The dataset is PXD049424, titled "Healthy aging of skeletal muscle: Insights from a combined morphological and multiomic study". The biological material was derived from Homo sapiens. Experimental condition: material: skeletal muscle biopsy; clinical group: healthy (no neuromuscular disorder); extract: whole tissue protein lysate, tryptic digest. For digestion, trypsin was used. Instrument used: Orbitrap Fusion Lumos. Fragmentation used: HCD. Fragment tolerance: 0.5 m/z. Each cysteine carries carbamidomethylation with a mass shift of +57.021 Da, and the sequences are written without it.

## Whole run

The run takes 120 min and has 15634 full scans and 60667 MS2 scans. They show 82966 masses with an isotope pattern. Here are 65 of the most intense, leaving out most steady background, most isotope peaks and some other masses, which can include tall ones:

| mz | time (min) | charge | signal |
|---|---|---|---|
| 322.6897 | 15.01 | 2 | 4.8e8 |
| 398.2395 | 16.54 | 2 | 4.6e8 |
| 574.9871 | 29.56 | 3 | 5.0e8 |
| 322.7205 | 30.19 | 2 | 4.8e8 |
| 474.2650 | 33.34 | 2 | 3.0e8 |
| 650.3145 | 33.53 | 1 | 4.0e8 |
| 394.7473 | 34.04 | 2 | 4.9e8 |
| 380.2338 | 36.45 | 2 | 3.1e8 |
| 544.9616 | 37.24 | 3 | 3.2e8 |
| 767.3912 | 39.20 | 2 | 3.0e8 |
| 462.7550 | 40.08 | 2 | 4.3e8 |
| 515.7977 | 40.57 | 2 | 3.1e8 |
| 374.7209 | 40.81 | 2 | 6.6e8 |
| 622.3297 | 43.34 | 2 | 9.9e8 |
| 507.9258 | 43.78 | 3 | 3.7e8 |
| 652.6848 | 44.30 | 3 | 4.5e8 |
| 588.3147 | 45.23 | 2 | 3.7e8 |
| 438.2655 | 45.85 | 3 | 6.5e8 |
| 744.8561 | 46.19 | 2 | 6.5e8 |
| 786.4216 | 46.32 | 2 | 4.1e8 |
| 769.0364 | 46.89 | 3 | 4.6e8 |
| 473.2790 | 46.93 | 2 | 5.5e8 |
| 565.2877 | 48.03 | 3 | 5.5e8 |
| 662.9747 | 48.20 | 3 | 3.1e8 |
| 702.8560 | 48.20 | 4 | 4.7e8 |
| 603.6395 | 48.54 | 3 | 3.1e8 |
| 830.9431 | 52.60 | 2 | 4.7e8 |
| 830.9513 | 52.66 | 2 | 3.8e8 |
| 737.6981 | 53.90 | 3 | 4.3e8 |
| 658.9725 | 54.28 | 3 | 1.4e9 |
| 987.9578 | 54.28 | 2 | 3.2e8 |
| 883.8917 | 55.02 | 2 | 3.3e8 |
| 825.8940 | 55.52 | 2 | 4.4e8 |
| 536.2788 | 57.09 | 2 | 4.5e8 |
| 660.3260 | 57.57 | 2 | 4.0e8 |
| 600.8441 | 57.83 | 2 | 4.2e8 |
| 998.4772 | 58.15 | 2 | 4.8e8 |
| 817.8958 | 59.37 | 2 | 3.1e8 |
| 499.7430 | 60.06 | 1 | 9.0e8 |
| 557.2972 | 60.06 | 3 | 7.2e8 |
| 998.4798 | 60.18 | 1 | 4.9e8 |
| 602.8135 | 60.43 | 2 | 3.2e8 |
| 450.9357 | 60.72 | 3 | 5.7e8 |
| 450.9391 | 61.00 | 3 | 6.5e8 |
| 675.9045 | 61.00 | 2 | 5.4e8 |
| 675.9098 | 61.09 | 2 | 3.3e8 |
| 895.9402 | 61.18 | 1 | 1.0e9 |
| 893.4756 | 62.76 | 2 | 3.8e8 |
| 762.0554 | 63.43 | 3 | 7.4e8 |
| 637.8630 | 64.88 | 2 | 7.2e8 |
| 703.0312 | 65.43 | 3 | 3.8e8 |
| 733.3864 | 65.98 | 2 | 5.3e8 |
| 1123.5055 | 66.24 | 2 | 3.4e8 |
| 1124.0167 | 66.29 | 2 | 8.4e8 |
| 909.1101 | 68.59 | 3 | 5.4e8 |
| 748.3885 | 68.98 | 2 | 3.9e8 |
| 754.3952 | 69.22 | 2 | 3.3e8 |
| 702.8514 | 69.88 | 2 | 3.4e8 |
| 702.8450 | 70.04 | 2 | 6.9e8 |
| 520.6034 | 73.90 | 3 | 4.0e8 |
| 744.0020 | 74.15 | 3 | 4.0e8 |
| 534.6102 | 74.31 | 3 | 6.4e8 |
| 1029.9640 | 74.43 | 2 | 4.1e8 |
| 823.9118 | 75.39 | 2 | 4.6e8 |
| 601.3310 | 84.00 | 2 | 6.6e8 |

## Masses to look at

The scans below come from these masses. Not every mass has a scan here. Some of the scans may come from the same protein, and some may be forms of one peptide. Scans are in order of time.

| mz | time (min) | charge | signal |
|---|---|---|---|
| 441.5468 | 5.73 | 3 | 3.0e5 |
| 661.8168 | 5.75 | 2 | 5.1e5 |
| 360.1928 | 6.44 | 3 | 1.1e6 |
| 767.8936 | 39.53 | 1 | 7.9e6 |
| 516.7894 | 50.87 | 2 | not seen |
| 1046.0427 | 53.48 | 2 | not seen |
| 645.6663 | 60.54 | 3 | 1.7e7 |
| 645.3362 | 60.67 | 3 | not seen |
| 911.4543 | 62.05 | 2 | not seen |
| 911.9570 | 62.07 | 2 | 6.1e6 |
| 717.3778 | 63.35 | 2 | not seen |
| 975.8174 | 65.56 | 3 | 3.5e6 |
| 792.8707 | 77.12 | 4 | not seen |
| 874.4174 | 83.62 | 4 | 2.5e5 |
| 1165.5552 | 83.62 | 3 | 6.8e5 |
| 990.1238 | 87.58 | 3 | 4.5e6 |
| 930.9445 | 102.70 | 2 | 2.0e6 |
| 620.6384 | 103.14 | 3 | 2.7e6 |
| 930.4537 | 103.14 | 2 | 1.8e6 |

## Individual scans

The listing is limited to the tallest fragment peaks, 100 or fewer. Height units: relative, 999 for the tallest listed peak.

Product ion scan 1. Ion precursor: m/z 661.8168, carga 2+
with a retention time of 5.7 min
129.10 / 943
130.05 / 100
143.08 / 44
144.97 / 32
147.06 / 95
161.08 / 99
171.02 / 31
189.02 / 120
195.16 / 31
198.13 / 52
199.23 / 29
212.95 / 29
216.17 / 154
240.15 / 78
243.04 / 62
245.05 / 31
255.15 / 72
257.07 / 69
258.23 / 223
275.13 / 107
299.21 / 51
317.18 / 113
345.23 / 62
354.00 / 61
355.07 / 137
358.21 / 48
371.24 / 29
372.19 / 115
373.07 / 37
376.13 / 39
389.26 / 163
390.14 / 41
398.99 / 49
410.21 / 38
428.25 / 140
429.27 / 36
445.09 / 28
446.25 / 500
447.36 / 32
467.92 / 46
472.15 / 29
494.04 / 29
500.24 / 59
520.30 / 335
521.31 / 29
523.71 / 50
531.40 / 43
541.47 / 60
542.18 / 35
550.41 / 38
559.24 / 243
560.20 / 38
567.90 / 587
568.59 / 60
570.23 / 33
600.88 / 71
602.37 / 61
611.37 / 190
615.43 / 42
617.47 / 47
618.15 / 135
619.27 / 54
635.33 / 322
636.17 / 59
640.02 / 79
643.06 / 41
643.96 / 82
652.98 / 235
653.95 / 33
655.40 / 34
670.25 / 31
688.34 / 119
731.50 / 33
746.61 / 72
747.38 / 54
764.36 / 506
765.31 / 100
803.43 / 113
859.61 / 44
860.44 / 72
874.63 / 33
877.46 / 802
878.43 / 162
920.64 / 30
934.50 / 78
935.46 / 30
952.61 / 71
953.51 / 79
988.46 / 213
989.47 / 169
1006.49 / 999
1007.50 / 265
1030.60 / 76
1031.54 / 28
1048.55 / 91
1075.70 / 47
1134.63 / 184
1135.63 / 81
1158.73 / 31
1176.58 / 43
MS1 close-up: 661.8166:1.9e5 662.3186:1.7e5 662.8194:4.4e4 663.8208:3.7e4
Possible sequences:
* TSKELEDMNQK (near certain)
Assignments: 147.06 y1, 275.13 y2, 389.26 y3, 520.30 y4, 635.33 y5, 764.36 y6, 877.46 y7, 1006.49 y8, 1134.63 y9, 567.90 y9²⁺, 611.37 y10²⁺, 189.02 b2, 317.18 b3, 446.25 b4, 688.34 b6, 803.43 b7, 934.50 b8, 1048.55 b9, 1176.58 b10, 129.10 y1-H2O, 258.23 y2-NH3, 371.24 y3-H2O, 372.19 y3-NH3, 860.44 y7-NH3, 988.46 y8-H2O, 299.21 b3-H2O, 428.25 b4-H2O, 161.08 a2, 531.40 a5, 652.98 prec-H2O²⁺, 373.07 y3-NH3 M+1, 390.14 y3 M+1, 447.36 b4 M+1, 521.31 y4 M+1, 636.17 y5 M+1, 765.31 y6 M+1, 878.43 y7 M+1, 935.46 b8 M+1, 1007.50 y8 M+1, 1135.63 y9 M+1

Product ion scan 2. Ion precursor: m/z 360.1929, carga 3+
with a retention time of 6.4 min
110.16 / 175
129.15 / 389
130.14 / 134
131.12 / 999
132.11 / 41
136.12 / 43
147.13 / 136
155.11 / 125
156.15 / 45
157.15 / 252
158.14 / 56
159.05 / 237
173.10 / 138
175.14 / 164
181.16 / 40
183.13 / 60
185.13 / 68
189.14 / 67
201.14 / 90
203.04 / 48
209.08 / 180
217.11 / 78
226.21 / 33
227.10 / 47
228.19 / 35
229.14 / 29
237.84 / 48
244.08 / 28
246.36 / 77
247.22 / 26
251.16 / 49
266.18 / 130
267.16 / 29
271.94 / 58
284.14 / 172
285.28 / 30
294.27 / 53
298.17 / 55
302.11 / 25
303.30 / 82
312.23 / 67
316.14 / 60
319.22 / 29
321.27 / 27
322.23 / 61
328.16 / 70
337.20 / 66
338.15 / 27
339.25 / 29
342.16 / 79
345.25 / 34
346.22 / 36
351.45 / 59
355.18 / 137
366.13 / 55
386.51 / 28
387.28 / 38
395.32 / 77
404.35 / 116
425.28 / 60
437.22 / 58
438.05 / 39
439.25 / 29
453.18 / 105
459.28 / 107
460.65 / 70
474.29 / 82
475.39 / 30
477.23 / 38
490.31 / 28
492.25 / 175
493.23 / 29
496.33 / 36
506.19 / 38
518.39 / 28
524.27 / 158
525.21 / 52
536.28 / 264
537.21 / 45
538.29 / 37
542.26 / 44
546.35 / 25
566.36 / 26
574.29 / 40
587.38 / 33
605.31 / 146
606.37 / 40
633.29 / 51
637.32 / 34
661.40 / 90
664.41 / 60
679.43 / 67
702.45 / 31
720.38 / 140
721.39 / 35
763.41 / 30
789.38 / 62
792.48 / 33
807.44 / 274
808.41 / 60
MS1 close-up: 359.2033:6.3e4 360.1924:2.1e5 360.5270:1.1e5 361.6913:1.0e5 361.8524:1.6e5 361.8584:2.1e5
Possible sequences:
* HRTPLPDSR (toss-up)
Assignments: 175.14 y1, 474.29 y4, 395.32 b3, 492.25 b4, 605.31 b5, 303.30 b5²⁺, 702.45 b6, 453.18 b8²⁺, 157.15 y1-H2O, 266.18 a2, 110.16 imm H, 475.39 y4 M+1, 493.23 b4 M+1, 606.37 b5 M+1

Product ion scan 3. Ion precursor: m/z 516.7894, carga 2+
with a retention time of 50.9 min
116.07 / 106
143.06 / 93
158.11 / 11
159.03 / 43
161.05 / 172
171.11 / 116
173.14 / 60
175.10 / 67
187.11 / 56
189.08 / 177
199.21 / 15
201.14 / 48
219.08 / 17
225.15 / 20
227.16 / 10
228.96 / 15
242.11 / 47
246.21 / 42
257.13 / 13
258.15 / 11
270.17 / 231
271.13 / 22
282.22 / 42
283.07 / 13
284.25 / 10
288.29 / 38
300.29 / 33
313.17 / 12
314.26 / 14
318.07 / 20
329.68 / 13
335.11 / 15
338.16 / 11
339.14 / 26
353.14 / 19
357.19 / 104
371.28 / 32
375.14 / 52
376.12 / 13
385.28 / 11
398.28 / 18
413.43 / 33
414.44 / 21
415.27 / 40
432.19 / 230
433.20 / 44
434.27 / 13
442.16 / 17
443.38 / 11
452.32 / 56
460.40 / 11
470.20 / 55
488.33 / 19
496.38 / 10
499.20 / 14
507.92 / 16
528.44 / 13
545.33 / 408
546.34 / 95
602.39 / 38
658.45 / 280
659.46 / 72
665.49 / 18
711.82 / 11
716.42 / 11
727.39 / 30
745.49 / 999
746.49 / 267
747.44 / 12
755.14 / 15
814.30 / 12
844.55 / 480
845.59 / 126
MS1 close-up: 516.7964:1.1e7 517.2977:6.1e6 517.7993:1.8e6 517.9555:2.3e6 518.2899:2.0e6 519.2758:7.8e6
Possible sequences:
* SAEKEISLR (near certain)
Assignments: 175.10 y1, 375.14 y3, 745.49 y6, 159.03 b2, 545.33 b5, 658.45 b6, 357.19 y3-H2O, 270.17 b3-H2O or y2-H2O, 376.12 y3 M+1, 546.34 b5 M+1, 659.46 b6 M+1, 746.49 y6 M+1

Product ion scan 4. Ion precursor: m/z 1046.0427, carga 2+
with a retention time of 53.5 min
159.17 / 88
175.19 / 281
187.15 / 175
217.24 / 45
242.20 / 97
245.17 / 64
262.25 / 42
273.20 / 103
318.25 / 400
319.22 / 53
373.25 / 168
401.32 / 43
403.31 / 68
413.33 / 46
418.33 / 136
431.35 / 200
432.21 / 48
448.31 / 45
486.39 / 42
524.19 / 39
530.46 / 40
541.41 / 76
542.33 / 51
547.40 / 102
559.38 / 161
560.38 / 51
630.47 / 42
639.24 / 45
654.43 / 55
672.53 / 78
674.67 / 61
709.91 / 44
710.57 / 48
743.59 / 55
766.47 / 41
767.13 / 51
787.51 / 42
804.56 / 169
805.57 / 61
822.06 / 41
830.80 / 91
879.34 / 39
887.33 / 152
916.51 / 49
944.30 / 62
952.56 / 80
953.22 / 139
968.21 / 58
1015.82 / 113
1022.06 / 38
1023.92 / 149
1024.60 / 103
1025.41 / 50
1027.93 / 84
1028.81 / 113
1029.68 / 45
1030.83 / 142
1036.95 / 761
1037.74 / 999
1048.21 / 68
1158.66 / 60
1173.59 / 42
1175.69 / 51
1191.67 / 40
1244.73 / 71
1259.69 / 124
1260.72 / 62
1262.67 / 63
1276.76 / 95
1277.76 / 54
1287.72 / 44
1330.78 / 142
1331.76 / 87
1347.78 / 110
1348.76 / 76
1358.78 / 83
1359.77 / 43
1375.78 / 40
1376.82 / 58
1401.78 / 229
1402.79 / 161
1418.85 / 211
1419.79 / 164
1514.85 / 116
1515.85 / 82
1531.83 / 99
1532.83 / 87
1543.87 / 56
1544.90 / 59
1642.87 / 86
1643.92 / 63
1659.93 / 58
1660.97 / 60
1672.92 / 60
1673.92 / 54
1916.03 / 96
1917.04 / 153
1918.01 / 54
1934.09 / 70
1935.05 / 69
Possible sequences:
* SVMLQIAATELEKEESRR with an M+1 precursor (long shot)
* SVMLQIAATELEKEESR(+0.98)R (long shot)
Assignments, taking the likeliest candidate: 175.19 y1, 418.33 y3, 547.40 y4, 804.56 y6, 1175.69 y9, 1276.76 y10, 1347.78 y11, 674.67 y11²⁺, 1418.85 y12, 709.91 y12²⁺, 1531.83 y13, 766.47 y13²⁺, 1659.93 y14, 830.80 y14²⁺, 887.33 y15²⁺, 952.56 y16²⁺, 187.15 b2, 318.25 b3, 431.35 b4, 559.38 b5, 672.53 b6, 743.59 b7, 1543.87 b14, 1672.92 b15, 1916.03 b17, 401.32 y3-NH3, 787.51 y6-NH3, 916.51 y7-NH3, 1158.66 y9-NH3, 1259.69 y10-NH3, 1330.78 y11-NH3, 1401.78 y12-NH3, 1514.85 y13-NH3, 1642.87 y14-NH3, 413.33 b4-H2O, 541.41 b5-H2O, 654.43 b6-H2O, 159.17 a2, 403.31 a4, 1036.95 prec-H2O²⁺, 432.21 b4 M+1, 560.38 b5 M+1, 805.57 y6 M+1, 1260.72 y10-NH3 M+1, 1277.76 y10 M+1, 1331.76 y11-NH3 M+1, 1348.76 y11 M+1, 1402.79 y12-NH3 M+1, 1419.79 y12 M+1, 1515.85 y13-NH3 M+1, 1532.83 y13 M+1, 1544.90 b14 M+1, 1643.92 y14-NH3 M+1, 1660.97 y14 M+1, 1673.92 b15 M+1

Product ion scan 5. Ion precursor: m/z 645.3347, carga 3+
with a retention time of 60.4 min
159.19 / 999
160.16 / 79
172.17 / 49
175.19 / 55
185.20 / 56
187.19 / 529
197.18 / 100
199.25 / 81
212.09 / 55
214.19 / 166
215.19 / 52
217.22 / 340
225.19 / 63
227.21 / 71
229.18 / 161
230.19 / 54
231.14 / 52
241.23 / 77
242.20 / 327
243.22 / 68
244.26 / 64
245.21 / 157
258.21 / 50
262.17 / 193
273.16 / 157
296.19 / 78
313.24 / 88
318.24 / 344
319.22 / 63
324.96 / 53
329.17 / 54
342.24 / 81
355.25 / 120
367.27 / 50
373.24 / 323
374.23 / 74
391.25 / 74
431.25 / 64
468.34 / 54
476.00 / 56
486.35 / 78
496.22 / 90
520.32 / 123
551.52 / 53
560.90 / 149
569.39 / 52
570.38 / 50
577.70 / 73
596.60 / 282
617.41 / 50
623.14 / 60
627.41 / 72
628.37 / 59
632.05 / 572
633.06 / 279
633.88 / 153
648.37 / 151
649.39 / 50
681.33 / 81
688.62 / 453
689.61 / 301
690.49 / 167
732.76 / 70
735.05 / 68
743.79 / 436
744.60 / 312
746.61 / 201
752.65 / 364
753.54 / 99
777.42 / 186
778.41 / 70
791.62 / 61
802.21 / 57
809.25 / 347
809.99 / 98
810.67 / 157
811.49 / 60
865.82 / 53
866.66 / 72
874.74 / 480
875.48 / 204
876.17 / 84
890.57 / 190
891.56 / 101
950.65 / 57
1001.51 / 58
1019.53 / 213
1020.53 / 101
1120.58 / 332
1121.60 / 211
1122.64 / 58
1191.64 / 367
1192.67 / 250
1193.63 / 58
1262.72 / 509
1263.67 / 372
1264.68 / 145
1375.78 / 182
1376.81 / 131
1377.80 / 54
Possible sequences:
* SVMLQIAATELEKEESR (near certain)
Assignments: 175.19 y1, 262.17 y2, 391.25 y3, 520.32 y4, 648.37 y5, 777.42 y6, 890.57 y7, 1019.53 y8, 1120.58 y9, 560.90 y9²⁺, 1191.64 y10, 596.60 y10²⁺, 1262.72 y11, 632.05 y11²⁺, 1375.78 y12, 688.62 y12²⁺, 752.65 y13²⁺, 809.25 y14²⁺, 874.74 y15²⁺, 187.19 b2, 318.24 b3, 431.25 b4, 245.21 y2-NH3, 373.24 y3-H2O, 159.19 a2, 649.39 y5 M+1, 778.41 y6 M+1, 891.56 y7 M+1, 1020.53 y8 M+1, 1121.60 y9 M+1, 1192.67 y10 M+1, 1263.67 y11 M+1, 1376.81 y12 M+1

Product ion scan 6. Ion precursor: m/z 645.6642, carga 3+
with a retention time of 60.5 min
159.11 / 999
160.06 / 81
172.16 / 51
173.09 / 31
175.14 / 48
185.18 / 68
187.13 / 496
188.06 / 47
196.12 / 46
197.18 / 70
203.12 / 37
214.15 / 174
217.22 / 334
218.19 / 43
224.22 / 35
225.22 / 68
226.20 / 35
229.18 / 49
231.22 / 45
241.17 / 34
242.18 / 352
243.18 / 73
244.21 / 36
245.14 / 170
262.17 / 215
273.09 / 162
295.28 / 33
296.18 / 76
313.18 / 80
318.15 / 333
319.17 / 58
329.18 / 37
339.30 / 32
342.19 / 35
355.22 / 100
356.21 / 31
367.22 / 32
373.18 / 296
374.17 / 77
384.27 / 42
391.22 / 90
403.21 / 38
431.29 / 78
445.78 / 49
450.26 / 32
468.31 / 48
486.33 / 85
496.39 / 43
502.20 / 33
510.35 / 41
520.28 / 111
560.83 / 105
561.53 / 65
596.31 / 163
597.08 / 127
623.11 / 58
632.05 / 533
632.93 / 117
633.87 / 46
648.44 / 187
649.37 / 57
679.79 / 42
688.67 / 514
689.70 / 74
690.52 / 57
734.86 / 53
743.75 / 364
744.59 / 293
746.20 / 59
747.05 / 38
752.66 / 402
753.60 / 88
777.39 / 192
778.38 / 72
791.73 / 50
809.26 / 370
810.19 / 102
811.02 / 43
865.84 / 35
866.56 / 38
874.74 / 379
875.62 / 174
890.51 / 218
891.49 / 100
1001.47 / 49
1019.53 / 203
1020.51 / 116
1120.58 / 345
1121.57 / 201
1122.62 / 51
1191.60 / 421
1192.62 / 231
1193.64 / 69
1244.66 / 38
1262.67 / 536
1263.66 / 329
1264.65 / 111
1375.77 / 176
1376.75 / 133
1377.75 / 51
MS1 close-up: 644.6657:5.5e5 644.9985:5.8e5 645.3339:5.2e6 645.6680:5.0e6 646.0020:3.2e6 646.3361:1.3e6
Compared with scan 5, this peptide measures about 0.99 Da heavier. The peaks in common include scan 5's y10²⁺, y11, y11²⁺, y12, y12²⁺, y13²⁺, y14²⁺ and y15²⁺.
Possible sequences:
* SVMLQ(+0.98)IAATELEKEESR (likely)
* SVMLQIAATELEKEESR with an M+1 precursor (long shot)
A deamidated peptide is hard to tell from a heavier isotope of the unmodified one.
Assignments, taking the likeliest candidate: 175.14 y1, 262.17 y2, 391.22 y3, 196.12 y3²⁺, 520.28 y4, 648.44 y5, 777.39 y6, 890.51 y7, 445.78 y7²⁺, 1019.53 y8, 510.35 y8²⁺, 1120.58 y9, 560.83 y9²⁺, 1191.60 y10, 596.31 y10²⁺, 1262.67 y11, 632.05 y11²⁺, 1375.77 y12, 688.67 y12²⁺, 752.66 y13²⁺, 809.26 y14²⁺, 874.74 y15²⁺, 187.13 b2, 318.15 b3, 431.29 b4, 245.14 y2-NH3, 373.18 y3-H2O, 1244.66 y11-H2O, 159.11 a2, 649.37 y5 M+1, 778.38 y6 M+1, 891.49 y7 M+1, 1020.51 y8 M+1, 1121.57 y9 M+1, 1192.62 y10 M+1, 1263.66 y11 M+1, 1376.75 y12 M+1

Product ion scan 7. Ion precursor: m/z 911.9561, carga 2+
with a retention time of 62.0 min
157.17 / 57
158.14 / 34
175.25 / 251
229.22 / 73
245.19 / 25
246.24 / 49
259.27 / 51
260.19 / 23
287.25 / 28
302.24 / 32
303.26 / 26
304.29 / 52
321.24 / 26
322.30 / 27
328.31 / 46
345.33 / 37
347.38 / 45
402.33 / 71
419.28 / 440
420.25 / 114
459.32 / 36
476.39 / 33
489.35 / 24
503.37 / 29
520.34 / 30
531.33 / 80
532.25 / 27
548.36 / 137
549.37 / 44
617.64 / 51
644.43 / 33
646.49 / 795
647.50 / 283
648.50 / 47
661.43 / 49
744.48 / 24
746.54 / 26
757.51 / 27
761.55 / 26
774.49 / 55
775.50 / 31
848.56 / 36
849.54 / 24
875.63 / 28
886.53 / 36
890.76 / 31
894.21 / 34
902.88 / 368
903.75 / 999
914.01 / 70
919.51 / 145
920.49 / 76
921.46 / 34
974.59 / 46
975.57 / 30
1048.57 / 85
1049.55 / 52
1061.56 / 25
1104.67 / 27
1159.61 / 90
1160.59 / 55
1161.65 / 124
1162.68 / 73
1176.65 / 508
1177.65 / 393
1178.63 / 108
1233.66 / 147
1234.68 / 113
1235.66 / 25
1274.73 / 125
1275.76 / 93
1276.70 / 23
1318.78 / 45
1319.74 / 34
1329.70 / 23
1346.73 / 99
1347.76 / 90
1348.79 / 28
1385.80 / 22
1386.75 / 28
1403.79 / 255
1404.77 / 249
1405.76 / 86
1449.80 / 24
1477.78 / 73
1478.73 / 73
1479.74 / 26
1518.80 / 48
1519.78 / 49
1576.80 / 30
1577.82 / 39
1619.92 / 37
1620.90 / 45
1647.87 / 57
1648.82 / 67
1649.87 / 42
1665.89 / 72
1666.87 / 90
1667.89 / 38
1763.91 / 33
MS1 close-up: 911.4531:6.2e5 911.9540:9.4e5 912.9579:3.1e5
Possible sequences:
* RFDEILEASDGIMVAR with an M+1 precursor (very likely)
Assignments: 175.25 y1, 246.24 y2, 345.33 y3, 476.39 y4, 646.49 y6, 761.55 y7, 848.56 y8, 919.51 y9, 1048.57 y10, 1161.65 y11, 1274.73 y12, 1403.79 y13, 1518.80 y14, 1665.89 y15, 304.29 b2, 419.28 b3, 548.36 b4, 661.43 b5, 774.49 b6, 974.59 b8, 1061.56 b9, 1176.65 b10, 1233.66 b11, 1346.73 b12, 1477.78 b13, 1576.80 b14, 157.17 y1-H2O, 229.22 y2-NH3, 328.31 y3-NH3, 459.32 y4-NH3, 744.48 y7-NH3, 1385.80 y13-H2O, 1386.75 y13-NH3, 1648.82 y15-NH3, 287.25 b2-NH3, 402.33 b3-NH3, 531.33 b4-NH3, 644.43 b5-NH3, 757.51 b6-NH3, 886.53 b7-NH3, 1159.61 b10-NH3, 1329.70 b12-NH3, 520.34 a4, 746.54 a6, 875.63 a7, 1318.78 a12, 1449.80 a13, 1619.92 a15, 902.88 prec-H2O²⁺, 420.25 b3 M+1, 532.25 b4-NH3 M+1, 549.37 b4 M+1, 647.50 y6 M+1, 775.50 b6 M+1, 849.54 y8 M+1, 920.49 y9 M+1, 975.57 b8 M+1, 1049.55 y10 M+1, 1160.59 b10-NH3 M+1, 1162.68 y11 M+1, 1177.65 b10 M+1, 1234.68 b11 M+1, 1275.76 y12 M+1, 1347.76 b12 M+1, 1404.77 y13 M+1, 1478.73 b13 M+1, 1519.78 y14 M+1, 1649.87 y15-NH3 M+1, 1666.87 y15 M+1

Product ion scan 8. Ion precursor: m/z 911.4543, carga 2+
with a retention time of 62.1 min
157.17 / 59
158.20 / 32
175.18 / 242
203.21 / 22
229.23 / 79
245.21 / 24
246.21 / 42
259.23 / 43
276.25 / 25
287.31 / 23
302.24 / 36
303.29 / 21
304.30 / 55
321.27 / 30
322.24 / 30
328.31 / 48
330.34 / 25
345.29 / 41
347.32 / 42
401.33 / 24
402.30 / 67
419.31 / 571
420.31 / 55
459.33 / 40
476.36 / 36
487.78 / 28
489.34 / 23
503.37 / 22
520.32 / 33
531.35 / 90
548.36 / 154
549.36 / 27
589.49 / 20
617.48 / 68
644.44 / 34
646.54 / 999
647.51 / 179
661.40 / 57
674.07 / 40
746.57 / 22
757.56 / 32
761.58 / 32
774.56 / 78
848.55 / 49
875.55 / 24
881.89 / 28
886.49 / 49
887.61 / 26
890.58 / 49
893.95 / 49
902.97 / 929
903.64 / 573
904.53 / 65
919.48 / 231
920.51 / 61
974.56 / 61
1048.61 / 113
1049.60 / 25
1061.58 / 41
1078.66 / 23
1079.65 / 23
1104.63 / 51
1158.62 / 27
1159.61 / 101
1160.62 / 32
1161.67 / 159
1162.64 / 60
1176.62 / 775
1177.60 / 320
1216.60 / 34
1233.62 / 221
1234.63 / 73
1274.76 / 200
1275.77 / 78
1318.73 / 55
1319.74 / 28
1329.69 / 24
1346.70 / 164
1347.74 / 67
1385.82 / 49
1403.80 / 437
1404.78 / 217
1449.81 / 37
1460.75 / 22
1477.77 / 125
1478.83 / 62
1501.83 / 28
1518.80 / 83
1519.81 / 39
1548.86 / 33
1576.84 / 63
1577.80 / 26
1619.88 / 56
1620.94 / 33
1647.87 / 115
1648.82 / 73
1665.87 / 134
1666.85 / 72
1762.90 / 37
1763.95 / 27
Possible sequences:
* RFDEILEASDGIMVAR (very likely)
Assignments: 175.18 y1, 246.21 y2, 345.29 y3, 476.36 y4, 589.49 y5, 646.54 y6, 761.58 y7, 848.55 y8, 919.48 y9, 1048.61 y10, 1161.67 y11, 1274.76 y12, 1403.80 y13, 1518.80 y14, 1665.87 y15, 304.30 b2, 419.31 b3, 548.36 b4, 661.40 b5, 774.56 b6, 903.64 b7, 974.56 b8, 1061.58 b9, 1176.62 b10, 1233.62 b11, 1346.70 b12, 1477.77 b13, 1576.84 b14, 1647.87 b15, 157.17 y1-H2O, 229.23 y2-NH3, 328.31 y3-NH3, 459.33 y4-NH3, 1385.82 y13-H2O, 1501.83 y14-NH3, 287.31 b2-NH3, 401.33 b3-H2O, 402.30 b3-NH3, 644.44 b5-NH3, 757.56 b6-NH3, 886.49 b7-NH3, 1158.62 b10-H2O, 1159.61 b10-NH3, 1216.60 b11-NH3, 1329.69 b12-NH3, 1460.75 b13-NH3, 276.25 a2, 520.32 a4, 746.57 a6, 875.55 a7, 1318.73 a12, 1449.81 a13, 1548.86 a14, 1619.88 a15, 531.35 b4-NH3 or b9²⁺, 420.31 b3 M+1, 549.36 b4 M+1, 647.51 y6 M+1, 887.61 b7-NH3 M+1, 904.53 b7 M+1, 920.51 y9 M+1, 1049.60 y10 M+1, 1160.62 b10-NH3 M+1, 1162.64 y11 M+1, 1177.60 b10 M+1, 1234.63 b11 M+1, 1275.77 y12 M+1, 1347.74 b12 M+1, 1404.78 y13 M+1, 1478.83 b13 M+1, 1519.81 y14 M+1, 1577.80 b14 M+1, 1666.85 y15 M+1

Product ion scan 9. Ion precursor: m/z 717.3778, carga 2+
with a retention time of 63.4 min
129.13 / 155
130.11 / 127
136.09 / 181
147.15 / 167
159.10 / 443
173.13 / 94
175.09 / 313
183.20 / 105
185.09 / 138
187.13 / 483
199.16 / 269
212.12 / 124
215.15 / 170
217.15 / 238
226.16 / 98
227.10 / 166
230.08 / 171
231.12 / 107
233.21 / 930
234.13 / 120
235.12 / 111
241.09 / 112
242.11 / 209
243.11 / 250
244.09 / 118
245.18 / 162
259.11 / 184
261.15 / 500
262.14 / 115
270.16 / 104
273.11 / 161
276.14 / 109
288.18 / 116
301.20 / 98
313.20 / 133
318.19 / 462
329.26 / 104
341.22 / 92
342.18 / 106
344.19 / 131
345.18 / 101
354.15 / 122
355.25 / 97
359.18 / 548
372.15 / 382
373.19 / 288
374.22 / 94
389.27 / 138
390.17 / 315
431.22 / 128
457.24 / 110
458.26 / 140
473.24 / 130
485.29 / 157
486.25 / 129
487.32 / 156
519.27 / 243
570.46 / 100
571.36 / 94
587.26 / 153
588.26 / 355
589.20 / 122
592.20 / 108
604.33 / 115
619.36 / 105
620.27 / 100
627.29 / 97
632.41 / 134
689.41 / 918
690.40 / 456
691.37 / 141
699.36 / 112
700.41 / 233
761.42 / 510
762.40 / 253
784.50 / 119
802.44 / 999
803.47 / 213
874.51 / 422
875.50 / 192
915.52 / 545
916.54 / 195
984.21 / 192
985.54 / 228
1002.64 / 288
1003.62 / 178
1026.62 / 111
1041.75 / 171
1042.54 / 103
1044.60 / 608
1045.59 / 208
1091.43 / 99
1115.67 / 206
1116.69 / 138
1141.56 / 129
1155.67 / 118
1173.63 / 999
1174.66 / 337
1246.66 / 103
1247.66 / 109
Relative to scan 5, the neutral mass is about 500.24 Da lighter. Shared peaks include scan 5's b2, b3 and b4.
Possible sequences:
* SVMLQ(+0.98)IAATELEK (likely)
* SVMLQIAATELEK with an M+1 precursor (long shot)
A deamidated peptide is hard to tell from a heavier isotope of the unmodified one.
Assignments, taking the likeliest candidate: 147.15 y1, 276.14 y2, 389.27 y3, 619.36 y5, 690.40 y6, 761.42 y7, 874.51 y8, 1247.66 y11, 187.13 b2, 318.19 b3, 431.22 b4, 129.13 y1-H2O, 259.11 y2-NH3, 985.54 y9-H2O, 1141.56 b11-NH3, 159.10 a2, 691.37 y6 M+1, 762.40 y7 M+1, 875.50 y8 M+1

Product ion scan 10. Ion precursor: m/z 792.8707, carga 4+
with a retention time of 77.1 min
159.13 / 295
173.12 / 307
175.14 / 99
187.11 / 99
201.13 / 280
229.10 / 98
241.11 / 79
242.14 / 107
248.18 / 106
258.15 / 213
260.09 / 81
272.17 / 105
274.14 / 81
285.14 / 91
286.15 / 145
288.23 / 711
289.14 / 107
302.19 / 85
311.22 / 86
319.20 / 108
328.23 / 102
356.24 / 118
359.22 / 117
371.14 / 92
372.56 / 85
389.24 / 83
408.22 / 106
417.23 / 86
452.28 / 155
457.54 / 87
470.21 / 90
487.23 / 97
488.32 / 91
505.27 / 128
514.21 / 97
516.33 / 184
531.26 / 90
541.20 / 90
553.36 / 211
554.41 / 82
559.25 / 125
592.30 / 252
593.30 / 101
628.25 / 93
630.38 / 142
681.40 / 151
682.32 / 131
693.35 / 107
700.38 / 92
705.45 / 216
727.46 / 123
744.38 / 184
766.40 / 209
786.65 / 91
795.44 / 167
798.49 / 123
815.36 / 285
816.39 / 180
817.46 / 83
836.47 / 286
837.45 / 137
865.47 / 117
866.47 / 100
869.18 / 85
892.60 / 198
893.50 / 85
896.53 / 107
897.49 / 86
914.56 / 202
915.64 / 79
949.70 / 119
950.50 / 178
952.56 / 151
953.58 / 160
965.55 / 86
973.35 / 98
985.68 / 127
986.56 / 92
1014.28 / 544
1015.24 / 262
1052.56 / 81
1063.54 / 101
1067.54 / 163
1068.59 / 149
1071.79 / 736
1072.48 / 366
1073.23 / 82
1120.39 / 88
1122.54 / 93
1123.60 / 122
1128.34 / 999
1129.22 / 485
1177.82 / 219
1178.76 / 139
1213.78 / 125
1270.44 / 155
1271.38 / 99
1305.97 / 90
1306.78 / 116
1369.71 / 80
Possible sequences:
* AEGSDVANAVLDGADCIMLSGETAKGDYPLE (very likely)
Assignments: 693.35 y6, 1122.54 y10, 985.68 y18²⁺, 1014.28 y19²⁺, 1071.79 y20²⁺, 1128.34 y21²⁺, 1177.82 y22²⁺, 201.13 b2, 258.15 b3, 559.25 b6, 630.38 b7, 744.38 b8, 815.36 b9, 914.56 b10, 241.11 b3-NH3, 173.12 a2, 531.26 a6, 892.60 y16²⁺ or y8, 816.39 b9 M+1, 915.64 b10 M+1

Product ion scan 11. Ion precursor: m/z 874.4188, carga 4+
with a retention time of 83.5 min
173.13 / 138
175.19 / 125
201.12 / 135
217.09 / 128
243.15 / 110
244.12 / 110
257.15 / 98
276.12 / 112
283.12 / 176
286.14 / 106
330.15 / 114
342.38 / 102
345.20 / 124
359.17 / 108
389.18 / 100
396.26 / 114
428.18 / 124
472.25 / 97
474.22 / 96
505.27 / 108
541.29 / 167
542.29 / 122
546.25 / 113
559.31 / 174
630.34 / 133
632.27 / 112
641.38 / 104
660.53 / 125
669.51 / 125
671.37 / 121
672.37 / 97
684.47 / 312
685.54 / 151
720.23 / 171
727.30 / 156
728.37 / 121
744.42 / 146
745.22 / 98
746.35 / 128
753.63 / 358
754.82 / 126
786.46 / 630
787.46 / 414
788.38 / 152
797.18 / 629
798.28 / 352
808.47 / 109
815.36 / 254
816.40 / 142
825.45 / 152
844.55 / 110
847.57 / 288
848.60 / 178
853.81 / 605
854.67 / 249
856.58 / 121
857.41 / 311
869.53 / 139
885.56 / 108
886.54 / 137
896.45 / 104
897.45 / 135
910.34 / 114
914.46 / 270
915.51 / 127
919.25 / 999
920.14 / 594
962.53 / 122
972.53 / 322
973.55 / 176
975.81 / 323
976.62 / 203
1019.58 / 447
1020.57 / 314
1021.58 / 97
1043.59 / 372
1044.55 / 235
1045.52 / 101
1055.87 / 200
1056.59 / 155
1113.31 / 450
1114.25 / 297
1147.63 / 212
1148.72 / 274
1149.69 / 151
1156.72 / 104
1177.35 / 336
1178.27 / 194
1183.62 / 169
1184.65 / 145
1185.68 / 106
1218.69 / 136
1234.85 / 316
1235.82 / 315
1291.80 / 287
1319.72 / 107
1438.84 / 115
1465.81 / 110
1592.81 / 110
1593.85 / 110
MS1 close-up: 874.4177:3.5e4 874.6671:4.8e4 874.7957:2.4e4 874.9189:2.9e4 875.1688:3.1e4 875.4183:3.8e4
Against scan 10, the neutral mass is about 326.19 Da heavier. The peaks in common include scan 10's b2, b6, b7, b8, b9 and b10. Moved by the same mass, divided by the ion's charge: that scan's y6 to 1019.58 (y9 here), y18²⁺ to 1148.72 (y21²⁺ here), y19²⁺ to 1177.35 (y22²⁺ here), y20²⁺ to 1234.85 (y23²⁺ here).
Possible sequences:
* AEGSDVANAVLDGADCIMLSGETAKGDYPLEAVR (near certain)
Assignments: 175.19 y1, 474.22 y4, 684.47 y6, 847.57 y7, 962.53 y8, 1019.58 y9, 1147.63 y10, 1218.69 y11, 1319.72 y12, 660.53 y12²⁺, 753.63 y14²⁺, 1592.81 y15, 797.18 y15²⁺, 853.81 y16²⁺, 919.25 y17²⁺, 975.81 y18²⁺, 1055.87 y19²⁺, 1113.31 y20²⁺, 1148.72 y21²⁺, 1177.35 y22²⁺, 1234.85 y23²⁺, 201.12 b2, 559.31 b6, 630.34 b7, 744.42 b8, 815.36 b9, 914.46 b10, 541.29 b6-H2O, 727.30 b8-NH3, 896.45 b10-H2O, 897.45 b10-NH3, 345.20 b4 or y3, 886.54 b18-H2O²⁺ or a10, 685.54 y6 M+1, 816.40 b9 M+1, 848.60 y7 M+1, 915.51 b10 M+1, 1020.57 y9 M+1, 1593.85 y15 M+1

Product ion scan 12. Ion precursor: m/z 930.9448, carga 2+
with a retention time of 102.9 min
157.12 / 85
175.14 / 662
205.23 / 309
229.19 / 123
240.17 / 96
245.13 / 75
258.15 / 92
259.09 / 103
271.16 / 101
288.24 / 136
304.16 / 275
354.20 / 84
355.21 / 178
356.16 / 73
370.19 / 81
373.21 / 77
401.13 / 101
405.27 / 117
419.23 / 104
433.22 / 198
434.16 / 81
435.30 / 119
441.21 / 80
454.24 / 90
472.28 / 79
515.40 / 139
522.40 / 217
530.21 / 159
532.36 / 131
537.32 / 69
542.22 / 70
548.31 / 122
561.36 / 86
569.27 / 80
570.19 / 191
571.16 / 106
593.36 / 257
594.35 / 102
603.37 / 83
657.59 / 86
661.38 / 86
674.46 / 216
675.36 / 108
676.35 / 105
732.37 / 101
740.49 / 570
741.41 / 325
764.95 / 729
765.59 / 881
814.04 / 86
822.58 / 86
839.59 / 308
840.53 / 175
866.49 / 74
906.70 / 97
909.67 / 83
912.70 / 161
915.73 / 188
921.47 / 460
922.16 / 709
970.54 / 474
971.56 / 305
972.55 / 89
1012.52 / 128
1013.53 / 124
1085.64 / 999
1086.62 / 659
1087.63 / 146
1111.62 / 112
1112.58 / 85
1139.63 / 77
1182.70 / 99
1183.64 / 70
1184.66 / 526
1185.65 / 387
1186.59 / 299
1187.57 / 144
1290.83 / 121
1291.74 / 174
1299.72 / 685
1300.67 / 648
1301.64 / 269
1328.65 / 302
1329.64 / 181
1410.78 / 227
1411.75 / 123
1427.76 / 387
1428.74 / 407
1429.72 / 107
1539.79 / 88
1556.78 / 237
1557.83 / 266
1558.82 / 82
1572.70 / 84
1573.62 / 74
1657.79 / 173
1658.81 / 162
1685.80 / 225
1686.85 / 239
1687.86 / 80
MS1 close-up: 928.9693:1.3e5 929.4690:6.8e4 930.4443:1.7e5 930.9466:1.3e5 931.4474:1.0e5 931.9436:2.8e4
Possible sequences:
* FGVEQ(+0.98)DVDMVFASFIR (long shot)
* FGVEQDVDMVFASFIR with an M+1 precursor (long shot)
A deamidated peptide is hard to tell from a heavier isotope of the unmodified one.
Assignments, taking the likeliest candidate: 175.14 y1, 288.24 y2, 435.30 y3, 522.40 y4, 593.36 y5, 740.49 y6, 839.59 y7, 970.54 y8, 1085.64 y9, 1184.66 y10, 1299.72 y11, 1428.74 y12, 1557.83 y13, 205.23 b2, 304.16 b3, 433.22 b4, 157.12 y1-H2O, 1410.78 y12-H2O, 1539.79 y13-H2O, 1556.78 b14-NH3, 405.27 a4, 922.16 prec-H2O²⁺, 434.16 b4 M+1, 594.35 y5 M+1, 741.41 y6 M+1, 840.53 y7 M+1, 971.56 y8 M+1, 1086.62 y9 M+1, 1185.65 y10 M+1, 1300.67 y11 M+1, 1429.72 y12 M+1, 1558.82 y13 M+1

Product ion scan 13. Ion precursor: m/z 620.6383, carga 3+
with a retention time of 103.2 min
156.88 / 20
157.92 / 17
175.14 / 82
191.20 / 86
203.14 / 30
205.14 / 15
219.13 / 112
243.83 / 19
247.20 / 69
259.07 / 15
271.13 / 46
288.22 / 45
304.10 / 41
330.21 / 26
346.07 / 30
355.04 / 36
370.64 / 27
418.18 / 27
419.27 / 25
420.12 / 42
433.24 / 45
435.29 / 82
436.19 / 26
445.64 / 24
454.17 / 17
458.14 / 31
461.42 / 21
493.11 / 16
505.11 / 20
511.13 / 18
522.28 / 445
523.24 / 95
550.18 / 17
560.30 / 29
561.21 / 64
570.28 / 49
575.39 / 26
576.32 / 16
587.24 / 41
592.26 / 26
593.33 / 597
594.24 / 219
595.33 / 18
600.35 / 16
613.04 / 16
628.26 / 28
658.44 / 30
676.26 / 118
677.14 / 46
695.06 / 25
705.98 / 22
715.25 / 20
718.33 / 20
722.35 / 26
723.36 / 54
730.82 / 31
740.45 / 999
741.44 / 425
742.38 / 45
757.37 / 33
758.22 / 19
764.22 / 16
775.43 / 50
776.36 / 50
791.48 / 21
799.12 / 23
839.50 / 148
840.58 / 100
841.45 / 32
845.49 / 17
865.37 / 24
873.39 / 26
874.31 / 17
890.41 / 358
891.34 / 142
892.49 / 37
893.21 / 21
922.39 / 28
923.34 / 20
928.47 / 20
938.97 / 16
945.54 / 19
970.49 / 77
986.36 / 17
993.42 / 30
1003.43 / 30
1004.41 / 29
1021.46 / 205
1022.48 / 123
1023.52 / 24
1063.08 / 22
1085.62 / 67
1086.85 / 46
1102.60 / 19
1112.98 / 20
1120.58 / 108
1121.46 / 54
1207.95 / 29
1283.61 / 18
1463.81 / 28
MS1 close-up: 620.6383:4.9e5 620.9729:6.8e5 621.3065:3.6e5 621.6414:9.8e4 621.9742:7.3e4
Possible sequences:
* FGVEQDVDMVFASFIR (near certain)
Assignments: 175.14 y1, 288.22 y2, 435.29 y3, 522.28 y4, 593.33 y5, 740.45 y6, 839.50 y7, 970.49 y8, 1085.62 y9, 205.14 b2, 304.10 b3, 433.24 b4, 561.21 b5, 676.26 b6, 775.43 b7, 890.41 b8, 1021.46 b9, 1120.58 b10, 575.39 y5-H2O, 723.36 y6-NH3, 757.37 b7-H2O, 873.39 b8-NH3, 1003.43 b9-H2O, 436.19 y3 M+1, 523.24 y4 M+1, 594.24 y5 M+1, 677.14 b6 M+1, 741.44 y6 M+1, 758.22 b7-H2O M+1, 840.58 y7 M+1, 874.31 b8-NH3 M+1, 891.34 b8 M+1, 1022.48 b9 M+1, 1121.46 b10 M+1

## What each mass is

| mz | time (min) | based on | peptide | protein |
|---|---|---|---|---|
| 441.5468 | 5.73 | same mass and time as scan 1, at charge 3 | TSKELEDMNQK | TNNI2 |
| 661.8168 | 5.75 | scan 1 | TSKELEDMNQK | TNNI2 |
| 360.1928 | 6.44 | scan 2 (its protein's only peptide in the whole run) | HRTPLPDSR (uncertain) | RNF228, if the peptide is right (rests on one peptide) |
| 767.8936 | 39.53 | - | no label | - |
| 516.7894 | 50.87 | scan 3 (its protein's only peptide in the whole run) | SAEKEISLR | NME2P1 (rests on one peptide) |
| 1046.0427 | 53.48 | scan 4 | SVMLQIAATELEKEESRR with an M+1 precursor (only a guess) | TNNI2, if the peptide is right |
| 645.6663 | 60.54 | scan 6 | SVMLQ(+0.98)IAATELEKEESR (uncertain) | TNNI2 |
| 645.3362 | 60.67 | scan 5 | SVMLQIAATELEKEESR | TNNI2 |
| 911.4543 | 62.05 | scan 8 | RFDEILEASDGIMVAR | PKM |
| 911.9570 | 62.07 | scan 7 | RFDEILEASDGIMVAR with an M+1 precursor | PKM |
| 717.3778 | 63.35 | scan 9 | SVMLQ(+0.98)IAATELEK (uncertain) | TNNI2 |
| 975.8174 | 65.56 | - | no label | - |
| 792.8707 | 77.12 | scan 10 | AEGSDVANAVLDGADCIMLSGETAKGDYPLE | PKM |
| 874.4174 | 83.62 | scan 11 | AEGSDVANAVLDGADCIMLSGETAKGDYPLEAVR | PKM |
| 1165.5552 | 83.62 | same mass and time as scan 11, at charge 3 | AEGSDVANAVLDGADCIMLSGETAKGDYPLEAVR | PKM |
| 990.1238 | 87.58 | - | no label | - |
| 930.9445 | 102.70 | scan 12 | FGVEQ(+0.98)DVDMVFASFIR (only a guess) | PKM, if the peptide is right |
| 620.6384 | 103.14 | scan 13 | FGVEQDVDMVFASFIR | PKM |
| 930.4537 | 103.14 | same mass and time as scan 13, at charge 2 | FGVEQDVDMVFASFIR | PKM |

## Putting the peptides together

- Scans 1, 5, 6 and 9: 3 peptides of Troponin I, fast skeletal muscle (TNNI2, P48788). These scans cover residues 20-36 and 89-99 of its 182 residues. Scan 4 may belong here too.
- Scans 7, 8, 10, 11 and 13: 4 peptides of Pyruvate kinase PKM (PKM, P14618). These scans cover residues 231-246, 279-294 and 343-376 of its 531 residues. Scan 12 may belong here too.